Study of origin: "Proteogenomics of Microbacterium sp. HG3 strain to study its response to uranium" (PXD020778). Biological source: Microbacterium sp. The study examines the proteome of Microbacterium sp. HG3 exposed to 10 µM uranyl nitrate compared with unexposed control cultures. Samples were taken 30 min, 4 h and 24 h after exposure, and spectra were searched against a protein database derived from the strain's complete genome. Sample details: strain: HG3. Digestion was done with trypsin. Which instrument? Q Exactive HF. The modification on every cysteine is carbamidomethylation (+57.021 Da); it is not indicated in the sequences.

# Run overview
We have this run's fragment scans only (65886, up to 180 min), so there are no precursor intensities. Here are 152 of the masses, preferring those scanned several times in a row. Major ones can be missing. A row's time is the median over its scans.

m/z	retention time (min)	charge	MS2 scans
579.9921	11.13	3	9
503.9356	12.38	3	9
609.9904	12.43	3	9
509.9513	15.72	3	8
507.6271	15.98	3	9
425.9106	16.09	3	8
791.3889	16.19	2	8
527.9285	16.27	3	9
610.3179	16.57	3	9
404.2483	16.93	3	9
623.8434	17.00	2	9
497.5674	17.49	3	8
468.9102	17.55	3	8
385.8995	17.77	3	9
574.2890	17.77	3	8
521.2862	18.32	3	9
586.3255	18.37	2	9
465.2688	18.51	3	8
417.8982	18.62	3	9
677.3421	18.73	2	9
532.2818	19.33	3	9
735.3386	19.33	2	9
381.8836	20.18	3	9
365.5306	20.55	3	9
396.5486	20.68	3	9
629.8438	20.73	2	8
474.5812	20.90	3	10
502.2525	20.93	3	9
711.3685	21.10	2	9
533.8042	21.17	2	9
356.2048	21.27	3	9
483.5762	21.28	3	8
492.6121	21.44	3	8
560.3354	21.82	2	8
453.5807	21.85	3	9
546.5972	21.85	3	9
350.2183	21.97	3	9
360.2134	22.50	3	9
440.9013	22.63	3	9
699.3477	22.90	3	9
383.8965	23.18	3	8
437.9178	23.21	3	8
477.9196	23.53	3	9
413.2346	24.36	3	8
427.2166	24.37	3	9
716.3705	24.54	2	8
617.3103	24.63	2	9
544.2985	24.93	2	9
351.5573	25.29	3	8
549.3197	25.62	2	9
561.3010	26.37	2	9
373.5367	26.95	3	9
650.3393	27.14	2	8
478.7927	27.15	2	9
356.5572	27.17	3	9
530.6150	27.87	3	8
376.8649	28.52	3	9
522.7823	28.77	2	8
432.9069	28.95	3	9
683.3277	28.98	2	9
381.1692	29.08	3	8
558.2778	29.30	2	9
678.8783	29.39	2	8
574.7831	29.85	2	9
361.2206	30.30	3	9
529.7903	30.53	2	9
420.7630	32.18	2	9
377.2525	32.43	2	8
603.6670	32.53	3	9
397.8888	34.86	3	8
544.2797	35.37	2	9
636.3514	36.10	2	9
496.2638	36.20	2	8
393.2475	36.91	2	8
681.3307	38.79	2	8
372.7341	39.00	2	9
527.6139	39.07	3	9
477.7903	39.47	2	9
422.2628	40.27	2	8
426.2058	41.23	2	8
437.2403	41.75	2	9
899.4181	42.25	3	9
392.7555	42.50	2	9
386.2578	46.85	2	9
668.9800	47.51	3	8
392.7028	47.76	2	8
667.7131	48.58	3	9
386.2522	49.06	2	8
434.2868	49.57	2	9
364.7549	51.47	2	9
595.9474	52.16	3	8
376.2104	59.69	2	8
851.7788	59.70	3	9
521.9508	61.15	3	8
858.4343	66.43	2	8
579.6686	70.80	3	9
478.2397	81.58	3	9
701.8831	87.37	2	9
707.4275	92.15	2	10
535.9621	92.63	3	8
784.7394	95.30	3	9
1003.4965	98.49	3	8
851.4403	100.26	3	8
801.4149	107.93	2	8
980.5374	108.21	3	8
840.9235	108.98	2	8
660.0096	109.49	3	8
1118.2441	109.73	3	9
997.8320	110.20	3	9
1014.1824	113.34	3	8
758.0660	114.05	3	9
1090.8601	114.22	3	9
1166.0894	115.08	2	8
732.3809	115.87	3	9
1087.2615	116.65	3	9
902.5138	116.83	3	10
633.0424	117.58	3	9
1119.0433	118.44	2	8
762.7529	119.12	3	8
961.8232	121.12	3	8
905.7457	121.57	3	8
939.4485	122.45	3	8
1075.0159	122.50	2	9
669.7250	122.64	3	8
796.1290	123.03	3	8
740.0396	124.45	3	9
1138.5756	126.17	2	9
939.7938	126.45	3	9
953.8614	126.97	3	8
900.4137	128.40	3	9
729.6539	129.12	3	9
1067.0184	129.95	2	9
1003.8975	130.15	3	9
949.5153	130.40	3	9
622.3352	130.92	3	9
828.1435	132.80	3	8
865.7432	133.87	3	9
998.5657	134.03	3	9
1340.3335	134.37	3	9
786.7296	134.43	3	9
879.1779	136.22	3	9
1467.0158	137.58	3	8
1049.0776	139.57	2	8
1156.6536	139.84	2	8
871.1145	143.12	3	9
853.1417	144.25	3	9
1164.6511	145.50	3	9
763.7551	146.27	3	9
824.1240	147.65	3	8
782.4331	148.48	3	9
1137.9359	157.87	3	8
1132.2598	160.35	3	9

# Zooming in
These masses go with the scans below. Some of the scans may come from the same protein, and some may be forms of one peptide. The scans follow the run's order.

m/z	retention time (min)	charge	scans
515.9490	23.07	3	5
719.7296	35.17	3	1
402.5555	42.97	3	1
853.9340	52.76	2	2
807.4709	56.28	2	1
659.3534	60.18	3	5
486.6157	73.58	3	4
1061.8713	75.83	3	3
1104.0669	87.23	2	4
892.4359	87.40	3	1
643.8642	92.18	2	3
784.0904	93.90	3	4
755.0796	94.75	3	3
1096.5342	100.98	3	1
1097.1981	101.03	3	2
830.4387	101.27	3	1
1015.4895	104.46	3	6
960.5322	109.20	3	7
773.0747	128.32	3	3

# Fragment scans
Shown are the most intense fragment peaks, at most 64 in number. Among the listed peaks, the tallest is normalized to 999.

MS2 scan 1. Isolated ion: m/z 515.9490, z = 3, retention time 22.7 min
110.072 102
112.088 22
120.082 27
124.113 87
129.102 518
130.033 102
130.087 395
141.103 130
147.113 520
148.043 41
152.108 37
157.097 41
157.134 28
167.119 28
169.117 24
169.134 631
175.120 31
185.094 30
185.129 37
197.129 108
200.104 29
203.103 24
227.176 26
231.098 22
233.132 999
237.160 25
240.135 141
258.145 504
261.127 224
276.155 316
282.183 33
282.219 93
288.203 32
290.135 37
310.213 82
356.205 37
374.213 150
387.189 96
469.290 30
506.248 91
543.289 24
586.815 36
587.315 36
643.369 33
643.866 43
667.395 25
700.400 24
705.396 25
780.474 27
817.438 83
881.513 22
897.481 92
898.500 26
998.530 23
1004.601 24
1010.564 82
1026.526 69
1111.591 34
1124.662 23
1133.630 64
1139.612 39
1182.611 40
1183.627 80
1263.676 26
Peak assignments: 147.113: y1+; 276.155: y2+; 203.103: y3++; 506.248: y4+; 817.438: y7+; 586.815: y10++; 643.369: y11++; 261.127: b2+; 374.213: b3+; 129.102: y1-H2O+; 130.087: y1-NH3+; 258.145: y2-H2O+; 387.189: y3-H2O+; 197.129: b2-CH4SO+; 310.213: b3-CH4SO+; 356.205: b3-H2O+; 233.132: a2+; 157.134: IA-CO internal; 185.129: IA internal; 200.104: AQ internal; 227.176: LI internal; 231.098: TE internal; 469.290: IAQR internal; 112.088: immonium R-NH3; 587.315: y10++ 13C; 643.866: y11++ 13C
Interpretation: M[+15.9949]LIAQRPTLTEEK (99%)

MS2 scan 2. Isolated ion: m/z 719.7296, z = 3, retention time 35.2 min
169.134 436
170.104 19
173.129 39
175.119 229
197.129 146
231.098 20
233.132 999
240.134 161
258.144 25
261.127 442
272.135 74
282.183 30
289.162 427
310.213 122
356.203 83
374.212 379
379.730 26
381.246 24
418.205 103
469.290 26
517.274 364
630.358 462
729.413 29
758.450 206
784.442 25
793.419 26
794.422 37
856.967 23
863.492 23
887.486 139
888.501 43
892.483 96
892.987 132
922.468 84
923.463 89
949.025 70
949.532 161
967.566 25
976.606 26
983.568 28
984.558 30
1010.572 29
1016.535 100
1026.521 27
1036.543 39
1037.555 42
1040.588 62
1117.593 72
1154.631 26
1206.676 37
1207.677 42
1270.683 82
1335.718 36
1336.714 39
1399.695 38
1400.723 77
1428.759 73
Compared with scan 1, the neutral mass is about 611.34 Da heavier. The peaks in common include scan 1's b2+ and b3+. Shifted by that mass, divided by the ion's charge: scan 1's y1+ to 758.450 (y6+ here), y2+ to 887.486 (y7+ here), y4+ to 1117.593 (y9+ here), y7+ to 1428.759 (y12+ here), y10++ to 892.483 (y15++ here).
Peak assignments: 175.119: y1+; 289.162: y2+; 418.205: y3+; 517.274: y4+; 630.358: y5+; 758.450: y6+; 379.730: y6++; 887.486: y7+; 1016.535: y8+; 1117.593: y9+; 1428.759: y12+; 856.967: y14++; 892.483: y15++; 949.025: y16++; 261.127: b2+; 374.212: b3+; 729.413: b6+; 1040.588: b9+; 1270.683: b11+; 272.135: y2-NH3+; 197.129: b2-CH4SO+; 310.213: b3-CH4SO+; 356.203: b3-H2O+; 233.132: a2+; 231.098: TE internal; 240.134: EK-H2O internal; 258.144: EK internal; 469.290: IAQR internal; 892.987: y15++ 13C
Interpretation: M[+15.9949]LIAQRPTLTEEKIVENR (99%)

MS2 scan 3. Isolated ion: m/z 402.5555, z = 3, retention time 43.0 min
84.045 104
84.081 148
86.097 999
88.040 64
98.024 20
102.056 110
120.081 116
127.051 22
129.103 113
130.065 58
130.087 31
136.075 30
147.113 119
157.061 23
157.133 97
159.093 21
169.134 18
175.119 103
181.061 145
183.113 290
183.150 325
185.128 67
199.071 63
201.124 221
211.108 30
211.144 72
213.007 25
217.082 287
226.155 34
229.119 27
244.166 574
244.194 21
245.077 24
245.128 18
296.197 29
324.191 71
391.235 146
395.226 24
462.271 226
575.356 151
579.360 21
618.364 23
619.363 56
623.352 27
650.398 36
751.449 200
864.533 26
Peak assignments: 147.113: y1+; 579.360: y4+; 650.398: y5+; 751.449: y6+; 864.533: y7+; 245.077: b2+; 129.103: y1-H2O+; 130.087: y1-NH3+; 88.040: a1+; 217.082: a2+; 84.045: immonium E-H2O; 84.081: immonium K-NH3; 86.097: immonium L/I; 102.056: immonium E; 136.075: immonium Y
Interpretation: DEPITAYLRK (95%)

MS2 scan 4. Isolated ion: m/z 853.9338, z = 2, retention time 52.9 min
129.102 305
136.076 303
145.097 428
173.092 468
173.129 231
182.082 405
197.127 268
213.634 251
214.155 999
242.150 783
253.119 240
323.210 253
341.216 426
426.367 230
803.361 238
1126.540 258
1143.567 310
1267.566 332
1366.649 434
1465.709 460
Peak assignments: 182.082: y1+; 253.119: y2+; 1267.566: y11+; 1366.649: y12+; 1465.709: y13+; 242.150: b2+; 341.216: b3+; 1143.567: b10+; 323.210: b3-H2O+; 1126.540: b10-NH3+; 214.155: a2+; 145.097: TA-CO internal; 173.092: TA internal; 136.076: immonium Y
Interpretation: QLVVSSERDEPITAY (90%)

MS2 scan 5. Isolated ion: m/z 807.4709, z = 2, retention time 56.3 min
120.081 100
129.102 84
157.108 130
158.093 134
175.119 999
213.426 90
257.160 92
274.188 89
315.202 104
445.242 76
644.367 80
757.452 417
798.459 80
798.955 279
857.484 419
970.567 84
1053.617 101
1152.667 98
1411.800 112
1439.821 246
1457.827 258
Peak assignments: 175.119: y1+; 274.188: y2+; 857.484: y9+; 970.567: y10+; 1457.827: y15+; 644.367: b6+; 757.452: b7+; 1053.617: b11+; 1152.667: b12+; 1439.821: b15+; 157.108: y1-H2O+; 158.093: y1-NH3+; 257.160: y2-NH3+; 445.242: y4-NH3+; 798.459: parent-H2O++; 798.955: parent-NH3++
Interpretation: RSLLSSIPGAAVTSVR (90%)

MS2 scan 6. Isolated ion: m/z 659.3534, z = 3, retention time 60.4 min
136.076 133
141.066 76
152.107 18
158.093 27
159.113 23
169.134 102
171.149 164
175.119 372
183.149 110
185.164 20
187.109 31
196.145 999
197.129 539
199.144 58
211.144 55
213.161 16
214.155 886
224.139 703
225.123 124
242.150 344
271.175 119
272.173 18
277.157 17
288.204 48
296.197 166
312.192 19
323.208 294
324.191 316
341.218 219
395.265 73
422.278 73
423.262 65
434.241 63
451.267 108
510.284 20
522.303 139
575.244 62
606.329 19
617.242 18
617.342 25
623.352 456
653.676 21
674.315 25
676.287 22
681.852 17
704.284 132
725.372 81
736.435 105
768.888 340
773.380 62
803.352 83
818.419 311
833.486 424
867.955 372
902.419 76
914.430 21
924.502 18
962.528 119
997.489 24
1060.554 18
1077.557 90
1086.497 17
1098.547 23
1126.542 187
Compared with scan 4, the neutral mass is about 269.19 Da heavier. Recurring here: that scan's b2+ and b3+. Shifted by that mass: scan 4's y1+ to 451.267 (y3+ here), y2+ to 522.303 (y4+ here).
Peak assignments: 175.119: y1+; 288.204: y2+; 451.267: y3+; 522.303: y4+; 623.352: y5+; 736.435: y6+; 833.486: y7+; 962.528: y8+; 1077.557: y9+; 681.852: y11++; 725.372: y12++; 768.888: y13++; 818.419: y14++; 867.955: y15++; 924.502: y16++; 242.150: b2+; 341.218: b3+; 158.093: y1-NH3+; 271.175: y2-NH3+; 434.241: y3-NH3+; 606.329: y5-NH3+; 224.139: b2-H2O+; 225.123: b2-NH3+; 323.208: b3-H2O+; 324.191: b3-NH3+; 422.278: b4-H2O+; 423.262: b4-NH3+; 997.489: b9-NH3+; 1126.542: b10-NH3+; 214.155: a2+; 653.676: parent-NH3+++; 159.113: VS-CO internal; 171.149: VV-CO internal; 183.149: PI-CO internal; 185.164: LV-CO internal; 187.109: VS internal; 199.144: VV internal; 211.144: PI internal; 213.161: LV internal; 312.192: PIT internal; 136.076: immonium Y
Interpretation: QLVVSSERDEPITAYLR (99%)

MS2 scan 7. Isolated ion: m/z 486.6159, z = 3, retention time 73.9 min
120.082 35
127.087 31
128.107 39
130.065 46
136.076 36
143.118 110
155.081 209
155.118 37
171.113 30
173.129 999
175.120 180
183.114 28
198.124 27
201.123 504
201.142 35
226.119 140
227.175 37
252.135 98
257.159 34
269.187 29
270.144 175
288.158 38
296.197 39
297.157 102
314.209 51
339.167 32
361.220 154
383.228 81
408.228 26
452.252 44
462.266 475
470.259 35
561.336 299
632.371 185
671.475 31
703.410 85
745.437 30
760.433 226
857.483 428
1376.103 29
Peak assignments: 175.120: y1+; 361.220: y3+; 462.266: y4+; 561.336: y5+; 632.371: y6+; 703.410: y7+; 760.433: y8+; 857.483: y9+; 201.123: b2+; 314.209: b3+; 257.159: y2-NH3+; 183.114: b2-H2O+; 296.197: b3-H2O+; 383.228: b4-H2O+; 470.259: b5-H2O+; 173.129: a2+; 127.087: PG-CO internal; 143.118: AV-CO internal; 155.081: PG internal; 171.113: AV internal; 226.119: PGA internal; 227.175: LL internal; 270.144: LSS-H2O internal; 288.158: LSS internal; 297.157: PGAA internal
Interpretation: SLLSSIPGAAVTSVR (99%)

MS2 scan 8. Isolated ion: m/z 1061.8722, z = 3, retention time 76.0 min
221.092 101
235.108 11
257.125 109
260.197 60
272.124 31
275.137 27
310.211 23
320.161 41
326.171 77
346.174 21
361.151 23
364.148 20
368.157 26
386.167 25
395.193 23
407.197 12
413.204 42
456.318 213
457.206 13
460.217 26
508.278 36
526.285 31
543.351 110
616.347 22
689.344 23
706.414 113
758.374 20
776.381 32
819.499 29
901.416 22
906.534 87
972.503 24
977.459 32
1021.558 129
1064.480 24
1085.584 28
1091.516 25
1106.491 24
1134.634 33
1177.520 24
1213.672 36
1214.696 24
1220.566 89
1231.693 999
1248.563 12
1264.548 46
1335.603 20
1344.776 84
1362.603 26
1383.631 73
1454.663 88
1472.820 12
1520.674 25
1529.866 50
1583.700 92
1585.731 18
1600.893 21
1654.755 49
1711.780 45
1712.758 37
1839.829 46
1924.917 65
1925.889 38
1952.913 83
Peak assignments: 260.197: y2+; 456.318: y4+; 543.351: y5+; 706.414: y6+; 819.499: y7+; 906.534: y8+; 1021.558: y9+; 1134.634: y10+; 1231.693: y11+; 616.347: y11++; 1344.776: y12+; 1529.866: y14+; 1600.893: y15+; 221.092: b2+; 320.161: b3+; 407.197: b4+; 1091.516: b10+; 1220.566: b11+; 1383.631: b12+; 1454.663: b13+; 1583.700: b14+; 1654.755: b15+; 1711.780: b16+; 1839.829: b17+; 1952.913: b18+; 1213.672: y11-H2O+; 460.217: b5-H2O+; 1924.917: a18+; 235.108: YA internal; 257.125: AGQ internal; 272.124: AEA internal; 310.211: PVL internal; 326.171: PID internal; 364.148: EYA internal; 386.167: EAGQ internal; 413.204: PIDS internal; 526.285: PIDSI internal
Interpretation: GYVSATQNRNEYAEAGQIPIDSIYSPVLK (99%)

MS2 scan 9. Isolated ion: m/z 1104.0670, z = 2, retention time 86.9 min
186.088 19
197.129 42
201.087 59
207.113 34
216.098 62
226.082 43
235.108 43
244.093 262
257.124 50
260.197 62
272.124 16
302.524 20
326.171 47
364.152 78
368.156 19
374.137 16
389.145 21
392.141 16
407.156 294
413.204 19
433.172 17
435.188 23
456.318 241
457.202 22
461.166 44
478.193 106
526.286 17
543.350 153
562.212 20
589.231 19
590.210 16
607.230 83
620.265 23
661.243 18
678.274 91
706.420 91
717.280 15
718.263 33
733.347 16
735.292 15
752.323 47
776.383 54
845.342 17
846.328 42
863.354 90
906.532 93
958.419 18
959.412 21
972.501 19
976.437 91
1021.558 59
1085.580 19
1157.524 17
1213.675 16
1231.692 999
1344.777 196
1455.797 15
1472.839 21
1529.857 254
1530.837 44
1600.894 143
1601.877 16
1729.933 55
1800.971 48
Against scan 8, the neutral mass is about 976.48 Da lighter. Recurring here: that scan's y5+, y6+, y8+, y9+, y11+, y12+, y14+ and y15+. Moved by the same mass: scan 8's b11+ to 244.093 (b2+ here), b12+ to 407.156 (b3+ here), b13+ to 478.193 (b4+ here), b14+ to 607.230 (b5+ here), b15+ to 678.274 (b6+ here).
Peak assignments: 260.197: y2+; 456.318: y4+; 543.350: y5+; 706.420: y6+; 906.532: y8+; 1021.558: y9+; 1231.692: y11+; 1344.777: y12+; 1472.839: y13+; 1529.857: y14+; 1600.894: y15+; 1729.933: y16+; 1800.971: y17+; 244.093: b2+; 407.156: b3+; 478.193: b4+; 607.230: b5+; 678.274: b6+; 735.292: b7+; 863.354: b8+; 976.437: b9+; 1213.675: y11-H2O+; 1455.797: y13-NH3+; 226.082: b2-H2O+; 389.145: b3-H2O+; 461.166: b4-NH3+; 589.231: b5-H2O+; 590.210: b5-NH3+; 661.243: b6-NH3+; 717.280: b7-H2O+; 718.263: b7-NH3+; 845.342: b8-H2O+; 846.328: b8-NH3+; 958.419: b9-H2O+; 959.412: b9-NH3+; 216.098: a2+; 186.088: GQ internal; 197.129: PV internal; 201.087: AE internal; 207.113: YA-CO internal; 235.108: YA internal; 257.124: AGQ internal; 272.124: AEA internal; 326.171: PID internal; 364.152: EYA internal; 413.204: PIDS internal; 435.188: YAEA internal; 526.286: PIDSI internal
Interpretation: NEYAEAGQIPIDSIYSPVLK (99%)

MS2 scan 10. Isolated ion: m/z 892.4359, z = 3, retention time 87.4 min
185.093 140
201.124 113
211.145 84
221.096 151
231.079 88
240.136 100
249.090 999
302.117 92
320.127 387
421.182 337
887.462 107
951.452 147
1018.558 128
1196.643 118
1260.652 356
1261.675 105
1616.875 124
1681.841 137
Peak assignments: none
Interpretation: unidentified

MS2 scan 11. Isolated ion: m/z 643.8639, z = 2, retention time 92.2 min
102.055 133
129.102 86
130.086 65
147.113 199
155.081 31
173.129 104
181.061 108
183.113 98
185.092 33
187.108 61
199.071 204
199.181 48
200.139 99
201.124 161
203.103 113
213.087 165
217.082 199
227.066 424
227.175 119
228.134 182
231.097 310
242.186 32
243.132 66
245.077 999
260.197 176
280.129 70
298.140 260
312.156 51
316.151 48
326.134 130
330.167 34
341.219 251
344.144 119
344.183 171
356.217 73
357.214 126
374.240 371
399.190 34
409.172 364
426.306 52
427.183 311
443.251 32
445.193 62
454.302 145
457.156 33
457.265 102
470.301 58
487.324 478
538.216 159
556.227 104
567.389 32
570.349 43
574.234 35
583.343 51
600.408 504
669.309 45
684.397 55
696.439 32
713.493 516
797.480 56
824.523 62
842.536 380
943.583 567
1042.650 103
Peak assignments: 147.113: y1+; 260.197: y2+; 374.240: y3+; 487.324: y4+; 600.408: y5+; 713.493: y6+; 842.536: y7+; 943.583: y8+; 1042.650: y9+; 245.077: b2+; 344.144: b3+; 445.193: b4+; 574.234: b5+; 129.102: y1-H2O+; 130.086: y1-NH3+; 242.186: y2-H2O+; 357.214: y3-NH3+; 470.301: y4-NH3+; 824.523: y7-H2O+; 227.066: b2-H2O+; 326.134: b3-H2O+; 427.183: b4-H2O+; 556.227: b5-H2O+; 669.309: b6-H2O+; 102.055: a1+; 217.082: a2+; 316.151: a3+; 173.129: VT-CO internal; 183.113: VT-H2O internal; 199.181: II-CO internal; 200.139: LN-CO internal; 201.124: VT internal; 203.103: TE-CO internal; 213.087: TE-H2O internal; 227.175: II internal; 228.134: LN internal; 231.097: TE internal; 243.132: EI internal; 312.156: VTE-H2O internal; 330.167: VTE internal; 341.219: ILN internal; 344.183: TEI internal; 356.217: EII internal; 443.251: VTEI internal; 454.302: IILN internal; 457.265: TEII internal
Interpretation: EDVTEIILNIK (99%)

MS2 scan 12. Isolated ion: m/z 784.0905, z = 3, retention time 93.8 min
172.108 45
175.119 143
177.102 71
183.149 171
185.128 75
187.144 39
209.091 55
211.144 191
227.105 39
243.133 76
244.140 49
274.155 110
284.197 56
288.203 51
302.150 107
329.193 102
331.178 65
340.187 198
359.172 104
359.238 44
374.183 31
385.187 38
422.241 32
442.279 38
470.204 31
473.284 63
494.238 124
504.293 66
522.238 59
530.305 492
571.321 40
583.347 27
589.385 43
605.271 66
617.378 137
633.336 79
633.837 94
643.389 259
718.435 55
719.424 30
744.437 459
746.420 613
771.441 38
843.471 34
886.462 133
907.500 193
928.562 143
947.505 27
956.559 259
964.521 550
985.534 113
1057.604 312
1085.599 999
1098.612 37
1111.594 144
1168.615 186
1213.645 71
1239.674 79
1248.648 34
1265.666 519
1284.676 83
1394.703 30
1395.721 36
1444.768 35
Peak assignments: 175.119: y1+; 288.203: y2+; 359.238: y3+; 473.284: y4+; 530.305: y5+; 643.389: y6+; 744.437: y7+; 907.500: y8+; 964.521: y9+; 1111.594: y10+; 1168.615: y11+; 1265.666: y12+; 633.336: y12++; 1394.703: y13+; 244.140: b2+; 504.293: b4+; 617.378: b5+; 746.420: b6+; 843.471: b7+; 422.241: b7++; 956.559: b8+; 1085.599: b9+; 1239.674: b11+; 1248.648: y12-NH3+; 374.183: b3-NH3+; 589.385: a5+; 928.562: a8+; 1057.604: a9+; 183.149: PL-CO internal; 185.128: AL internal; 209.091: EP-H2O internal; 211.144: PL internal; 227.105: EP internal; 243.133: IE internal; 302.150: PGF internal; 340.187: IEP internal; 359.172: PGFG internal; 522.238: PGFGY internal; 633.837: y12++ 13C
Interpretation: SRFIIEPLEPGFGYTIGNALR (99%)

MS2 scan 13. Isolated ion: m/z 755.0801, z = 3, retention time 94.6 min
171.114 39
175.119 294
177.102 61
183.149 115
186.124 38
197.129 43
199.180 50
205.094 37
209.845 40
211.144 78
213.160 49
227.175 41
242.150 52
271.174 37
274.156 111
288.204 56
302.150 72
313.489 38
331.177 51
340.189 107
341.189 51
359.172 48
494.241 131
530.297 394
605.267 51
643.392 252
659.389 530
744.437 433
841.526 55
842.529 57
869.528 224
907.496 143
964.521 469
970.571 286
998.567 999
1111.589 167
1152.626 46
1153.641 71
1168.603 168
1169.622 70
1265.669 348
Compared with scan 12, this peptide measures about 87.03 Da lighter. The peaks in common include that scan's y5+, y6+, y7+, y8+, y9+, y10+, y11+ and y12+. Moved by the same mass: that scan's b6+ to 659.389 (b5+ here), b8+ to 869.528 (b7+ here), b9+ to 998.567 (b8+ here), b11+ to 1152.626 (b10+ here).
Peak assignments: 175.119: y1+; 288.204: y2+; 530.297: y5+; 643.392: y6+; 744.437: y7+; 907.496: y8+; 964.521: y9+; 1111.589: y10+; 1168.603: y11+; 1265.669: y12+; 659.389: b5+; 869.528: b7+; 998.567: b8+; 1152.626: b10+; 271.174: y2-NH3+; 841.526: a7+; 970.571: a8+; 171.114: IG internal; 183.149: PL-CO internal; 199.180: II-CO internal; 211.144: PL internal; 227.175: II internal; 302.150: PGF internal; 340.189: IEP internal; 359.172: PGFG internal; 842.529: a7+ 13C
Interpretation: RFIIEPLEPGFGYTIGNALR (99%)

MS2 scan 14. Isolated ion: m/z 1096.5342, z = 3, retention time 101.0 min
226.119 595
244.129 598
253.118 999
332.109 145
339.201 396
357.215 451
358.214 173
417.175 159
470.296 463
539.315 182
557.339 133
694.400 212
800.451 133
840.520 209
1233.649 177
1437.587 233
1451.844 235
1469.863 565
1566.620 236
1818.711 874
Peak assignments: 253.118: y2+; 1818.711: y17+; 244.129: b2+; 357.215: b3+; 470.296: b4+; 557.339: b5+; 840.520: b8+; 1469.863: b14+; 226.119: b2-H2O+; 339.201: b3-H2O+; 539.315: b5-H2O+; 1451.844: b14-H2O+; 332.109: SED internal; 417.175: PGFD internal
Interpretation: DKLISLGLSLKDSVPGFDGAHFYGGSEDESF (60%); else anything else (40%)

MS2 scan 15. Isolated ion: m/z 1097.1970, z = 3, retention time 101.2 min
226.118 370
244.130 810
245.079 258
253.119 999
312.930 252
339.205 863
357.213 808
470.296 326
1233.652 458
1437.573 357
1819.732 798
Peak assignments: 253.119: y2+; 244.130: b2+; 357.213: b3+; 470.296: b4+; 226.118: b2-H2O+; 339.205: b3-H2O+; 245.079: ED internal
Interpretation: DKLISLGLSLKDSVPGFDGAHFYGGSEDESF with an M+2 precursor (60%); else anything else (40%)

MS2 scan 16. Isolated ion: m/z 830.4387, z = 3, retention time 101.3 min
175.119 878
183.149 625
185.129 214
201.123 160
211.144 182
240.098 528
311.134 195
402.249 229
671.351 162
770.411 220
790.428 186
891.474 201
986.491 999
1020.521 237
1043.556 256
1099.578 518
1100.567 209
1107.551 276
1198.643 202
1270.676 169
Peak assignments: 175.119: y1+; 402.249: y3+; 790.428: y6+; 891.474: y7+; 1020.521: y8+; 1107.551: y9+; 671.351: b6+; 770.411: b7+; 986.491: b9+; 1099.578: b10+; 1198.643: b11+; 1043.556: y9-CH4SO+; 185.129: AL internal; 201.123: TV internal
Interpretation: REGINTVSELVALSETQLM[+15.9949]NIR (99%)

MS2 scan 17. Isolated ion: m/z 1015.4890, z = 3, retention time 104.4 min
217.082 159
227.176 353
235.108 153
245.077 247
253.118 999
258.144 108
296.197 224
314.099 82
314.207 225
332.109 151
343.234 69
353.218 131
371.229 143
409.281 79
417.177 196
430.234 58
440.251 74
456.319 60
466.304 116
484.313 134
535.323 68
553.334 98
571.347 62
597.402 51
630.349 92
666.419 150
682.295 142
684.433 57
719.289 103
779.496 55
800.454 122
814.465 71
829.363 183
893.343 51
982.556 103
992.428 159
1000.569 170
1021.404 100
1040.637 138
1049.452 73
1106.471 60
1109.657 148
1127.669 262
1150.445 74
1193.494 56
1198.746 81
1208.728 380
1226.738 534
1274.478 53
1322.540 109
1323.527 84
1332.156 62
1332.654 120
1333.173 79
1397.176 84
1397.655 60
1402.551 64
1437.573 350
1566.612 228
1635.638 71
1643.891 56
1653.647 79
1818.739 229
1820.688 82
Peak assignments: 253.118: y2+; 1402.551: y13+; 1818.739: y17+; 227.176: b2+; 314.207: b3+; 484.313: b5+; 597.402: b6+; 684.433: b7+; 1040.637: b10+; 1127.669: b11+; 1226.738: b12+; 1332.156: b26++; 235.108: y2-H2O+; 296.197: b3-H2O+; 409.281: b4-H2O+; 466.304: b5-H2O+; 666.419: b7-H2O+; 779.496: b8-H2O+; 1109.657: b11-H2O+; 1208.728: b12-H2O+; 456.319: a5+; 1198.746: a12+; 217.082: SE internal; 245.077: ED internal; 258.144: SLG internal; 314.099: SED-H2O internal; 332.109: SED internal; 371.229: ISLG internal; 417.177: PGFD internal; 1332.654: b26++ 13C
Interpretation: LISLGLSLKDSVPGFDGAHFYGGSEDESF (90%)

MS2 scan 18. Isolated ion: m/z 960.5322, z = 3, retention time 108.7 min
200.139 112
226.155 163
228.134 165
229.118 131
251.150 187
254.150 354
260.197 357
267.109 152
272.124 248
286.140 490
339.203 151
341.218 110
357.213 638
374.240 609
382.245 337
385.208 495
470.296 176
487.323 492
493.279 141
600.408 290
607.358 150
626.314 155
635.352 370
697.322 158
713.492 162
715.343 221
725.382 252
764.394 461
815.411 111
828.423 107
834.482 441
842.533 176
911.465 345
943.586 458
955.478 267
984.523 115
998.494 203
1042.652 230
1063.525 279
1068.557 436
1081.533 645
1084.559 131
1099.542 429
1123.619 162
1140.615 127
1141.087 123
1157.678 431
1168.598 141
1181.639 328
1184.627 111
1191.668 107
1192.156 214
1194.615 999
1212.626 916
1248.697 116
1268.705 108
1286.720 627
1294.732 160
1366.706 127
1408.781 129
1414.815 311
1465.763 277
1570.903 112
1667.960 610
Compared with scan 11, this peptide measures about 1592.86 Da heavier. Shared peaks include that scan's y2+, y3+, y4+, y5+, y6+, y7+, y8+ and y9+.
Peak assignments: 260.197: y2+; 374.240: y3+; 487.323: y4+; 600.408: y5+; 713.492: y6+; 842.533: y7+; 943.586: y8+; 1042.652: y9+; 1157.678: y10+; 1286.720: y11+; 1414.815: y12+; 1570.903: y14+; 1667.960: y15+; 834.482: y15++; 229.118: b2+; 286.140: b3+; 385.208: b4+; 635.352: b6+; 764.394: b7+; 911.465: b8+; 998.494: b9+; 1099.542: b10+; 1212.626: b11+; 1366.706: b13+; 1465.763: b14+; 357.213: y3-NH3+; 470.296: y4-NH3+; 1268.705: y11-H2O+; 1081.533: b10-H2O+; 1194.615: b11-H2O+; 607.358: a6+; 1184.627: a11+; 200.139: LN-CO internal; 228.134: LN internal; 251.150: LH internal; 254.150: PGV internal; 267.109: HE internal; 272.124: DGV internal; 341.218: ILN internal; 382.245: PGVK internal; 626.314: PGVKED internal
Interpretation: IDGVLHEFSTIPGVKEDVTEIILNIK (99%)

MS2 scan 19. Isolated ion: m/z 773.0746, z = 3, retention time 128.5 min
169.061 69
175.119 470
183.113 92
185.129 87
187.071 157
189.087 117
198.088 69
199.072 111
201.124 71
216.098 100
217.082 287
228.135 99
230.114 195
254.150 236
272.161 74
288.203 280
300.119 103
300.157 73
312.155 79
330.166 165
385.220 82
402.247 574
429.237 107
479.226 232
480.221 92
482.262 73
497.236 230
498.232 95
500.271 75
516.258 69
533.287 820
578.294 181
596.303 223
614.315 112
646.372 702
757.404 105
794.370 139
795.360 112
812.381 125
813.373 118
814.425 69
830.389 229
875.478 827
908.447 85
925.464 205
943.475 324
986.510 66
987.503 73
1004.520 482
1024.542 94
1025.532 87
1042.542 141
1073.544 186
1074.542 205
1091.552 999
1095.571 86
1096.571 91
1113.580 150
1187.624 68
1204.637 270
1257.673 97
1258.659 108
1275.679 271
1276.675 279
Peak assignments: 175.119: y1+; 288.203: y2+; 402.247: y3+; 533.287: y4+; 646.372: y5+; 875.478: y7+; 1004.520: y8+; 1091.552: y9+; 1204.637: y10+; 1275.679: y11+; 187.071: b2+; 300.157: b3+; 614.315: b6+; 830.389: b8+; 943.475: b9+; 1042.542: b10+; 1113.580: b11+; 385.220: y3-NH3+; 516.258: y4-NH3+; 757.404: y6-NH3+; 429.237: y7-H2O++; 986.510: y8-H2O+; 987.503: y8-NH3+; 1073.544: y9-H2O+; 1257.673: y11-H2O+; 1258.659: y11-NH3+; 169.061: b2-H2O+; 497.236: b5-H2O+; 596.303: b6-H2O+; 812.381: b8-H2O+; 925.464: b9-H2O+; 1095.571: b11-H2O+; 272.161: a3+; 183.113: TV-H2O internal; 185.129: AL internal; 189.087: SE-CO internal; 198.088: NT-H2O internal; 199.072: SE-H2O internal; 201.124: TV internal; 216.098: NT internal; 217.082: SE internal; 228.135: IN internal; 230.114: TQ internal; 312.155: SEL-H2O internal; 330.166: SEL internal; 1074.542: y9-H2O+ 13C; 1096.571: b11-H2O+ 13C; 1276.675: y11+ 13C
Interpretation: EGINTVSELVALSETQLMNIR (99%)

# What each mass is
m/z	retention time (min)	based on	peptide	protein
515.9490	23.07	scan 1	M[+15.9949]LIAQRPTLTEEK	DNA-directed RNA polymerase subunit alpha (A0ACD4B485)
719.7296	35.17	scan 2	M[+15.9949]LIAQRPTLTEEKIVENR	DNA-directed RNA polymerase subunit alpha (A0ACD4B485)
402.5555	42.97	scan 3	DEPITAYLRK	DNA-directed RNA polymerase subunit alpha (A0ACD4B485)
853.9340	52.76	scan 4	QLVVSSERDEPITAY	DNA-directed RNA polymerase subunit alpha (A0ACD4B485)
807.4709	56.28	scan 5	RSLLSSIPGAAVTSVR	DNA-directed RNA polymerase subunit alpha (A0ACD4B485)
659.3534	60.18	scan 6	QLVVSSERDEPITAYLR	DNA-directed RNA polymerase subunit alpha (A0ACD4B485)
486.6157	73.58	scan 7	SLLSSIPGAAVTSVR	DNA-directed RNA polymerase subunit alpha (A0ACD4B485)
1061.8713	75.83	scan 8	GYVSATQNRNEYAEAGQIPIDSIYSPVLK	DNA-directed RNA polymerase subunit alpha (A0ACD4B485)
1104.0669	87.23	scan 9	NEYAEAGQIPIDSIYSPVLK	DNA-directed RNA polymerase subunit alpha (A0ACD4B485)
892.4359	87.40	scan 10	not assigned	-
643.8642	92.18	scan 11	EDVTEIILNIK	DNA-directed RNA polymerase subunit alpha (A0ACD4B485)
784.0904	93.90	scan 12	SRFIIEPLEPGFGYTIGNALR	DNA-directed RNA polymerase subunit alpha (A0ACD4B485)
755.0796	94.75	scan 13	RFIIEPLEPGFGYTIGNALR	DNA-directed RNA polymerase subunit alpha (A0ACD4B485)
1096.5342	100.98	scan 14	DKLISLGLSLKDSVPGFDGAHFYGGSEDESF (uncertain)	DNA-directed RNA polymerase subunit alpha (A0ACD4B485), if the peptide is right
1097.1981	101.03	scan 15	DKLISLGLSLKDSVPGFDGAHFYGGSEDESF with an M+2 precursor (uncertain)	DNA-directed RNA polymerase subunit alpha (A0ACD4B485), if the peptide is right
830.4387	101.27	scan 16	REGINTVSELVALSETQLM[+15.9949]NIR	DNA-directed RNA polymerase subunit alpha (A0ACD4B485)
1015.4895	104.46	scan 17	LISLGLSLKDSVPGFDGAHFYGGSEDESF	DNA-directed RNA polymerase subunit alpha (A0ACD4B485)
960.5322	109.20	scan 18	IDGVLHEFSTIPGVKEDVTEIILNIK	DNA-directed RNA polymerase subunit alpha (A0ACD4B485)
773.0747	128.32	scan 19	EGINTVSELVALSETQLMNIR	DNA-directed RNA polymerase subunit alpha (A0ACD4B485)

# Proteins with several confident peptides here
- Scans 1, 2, 3, 4, 5, 6, 7, 8, 9, 11, 12, 13, 16, 17, 18 and 19: 16 peptides of DNA-directed RNA polymerase subunit alpha (NMQ05_14460, A0ACD4B485, Microbacterium maritypicum). These scans cover residues 1-99, 145-173, 266-287 and 301-329 of its 329 residues. Scans 14 and 15 may belong here too.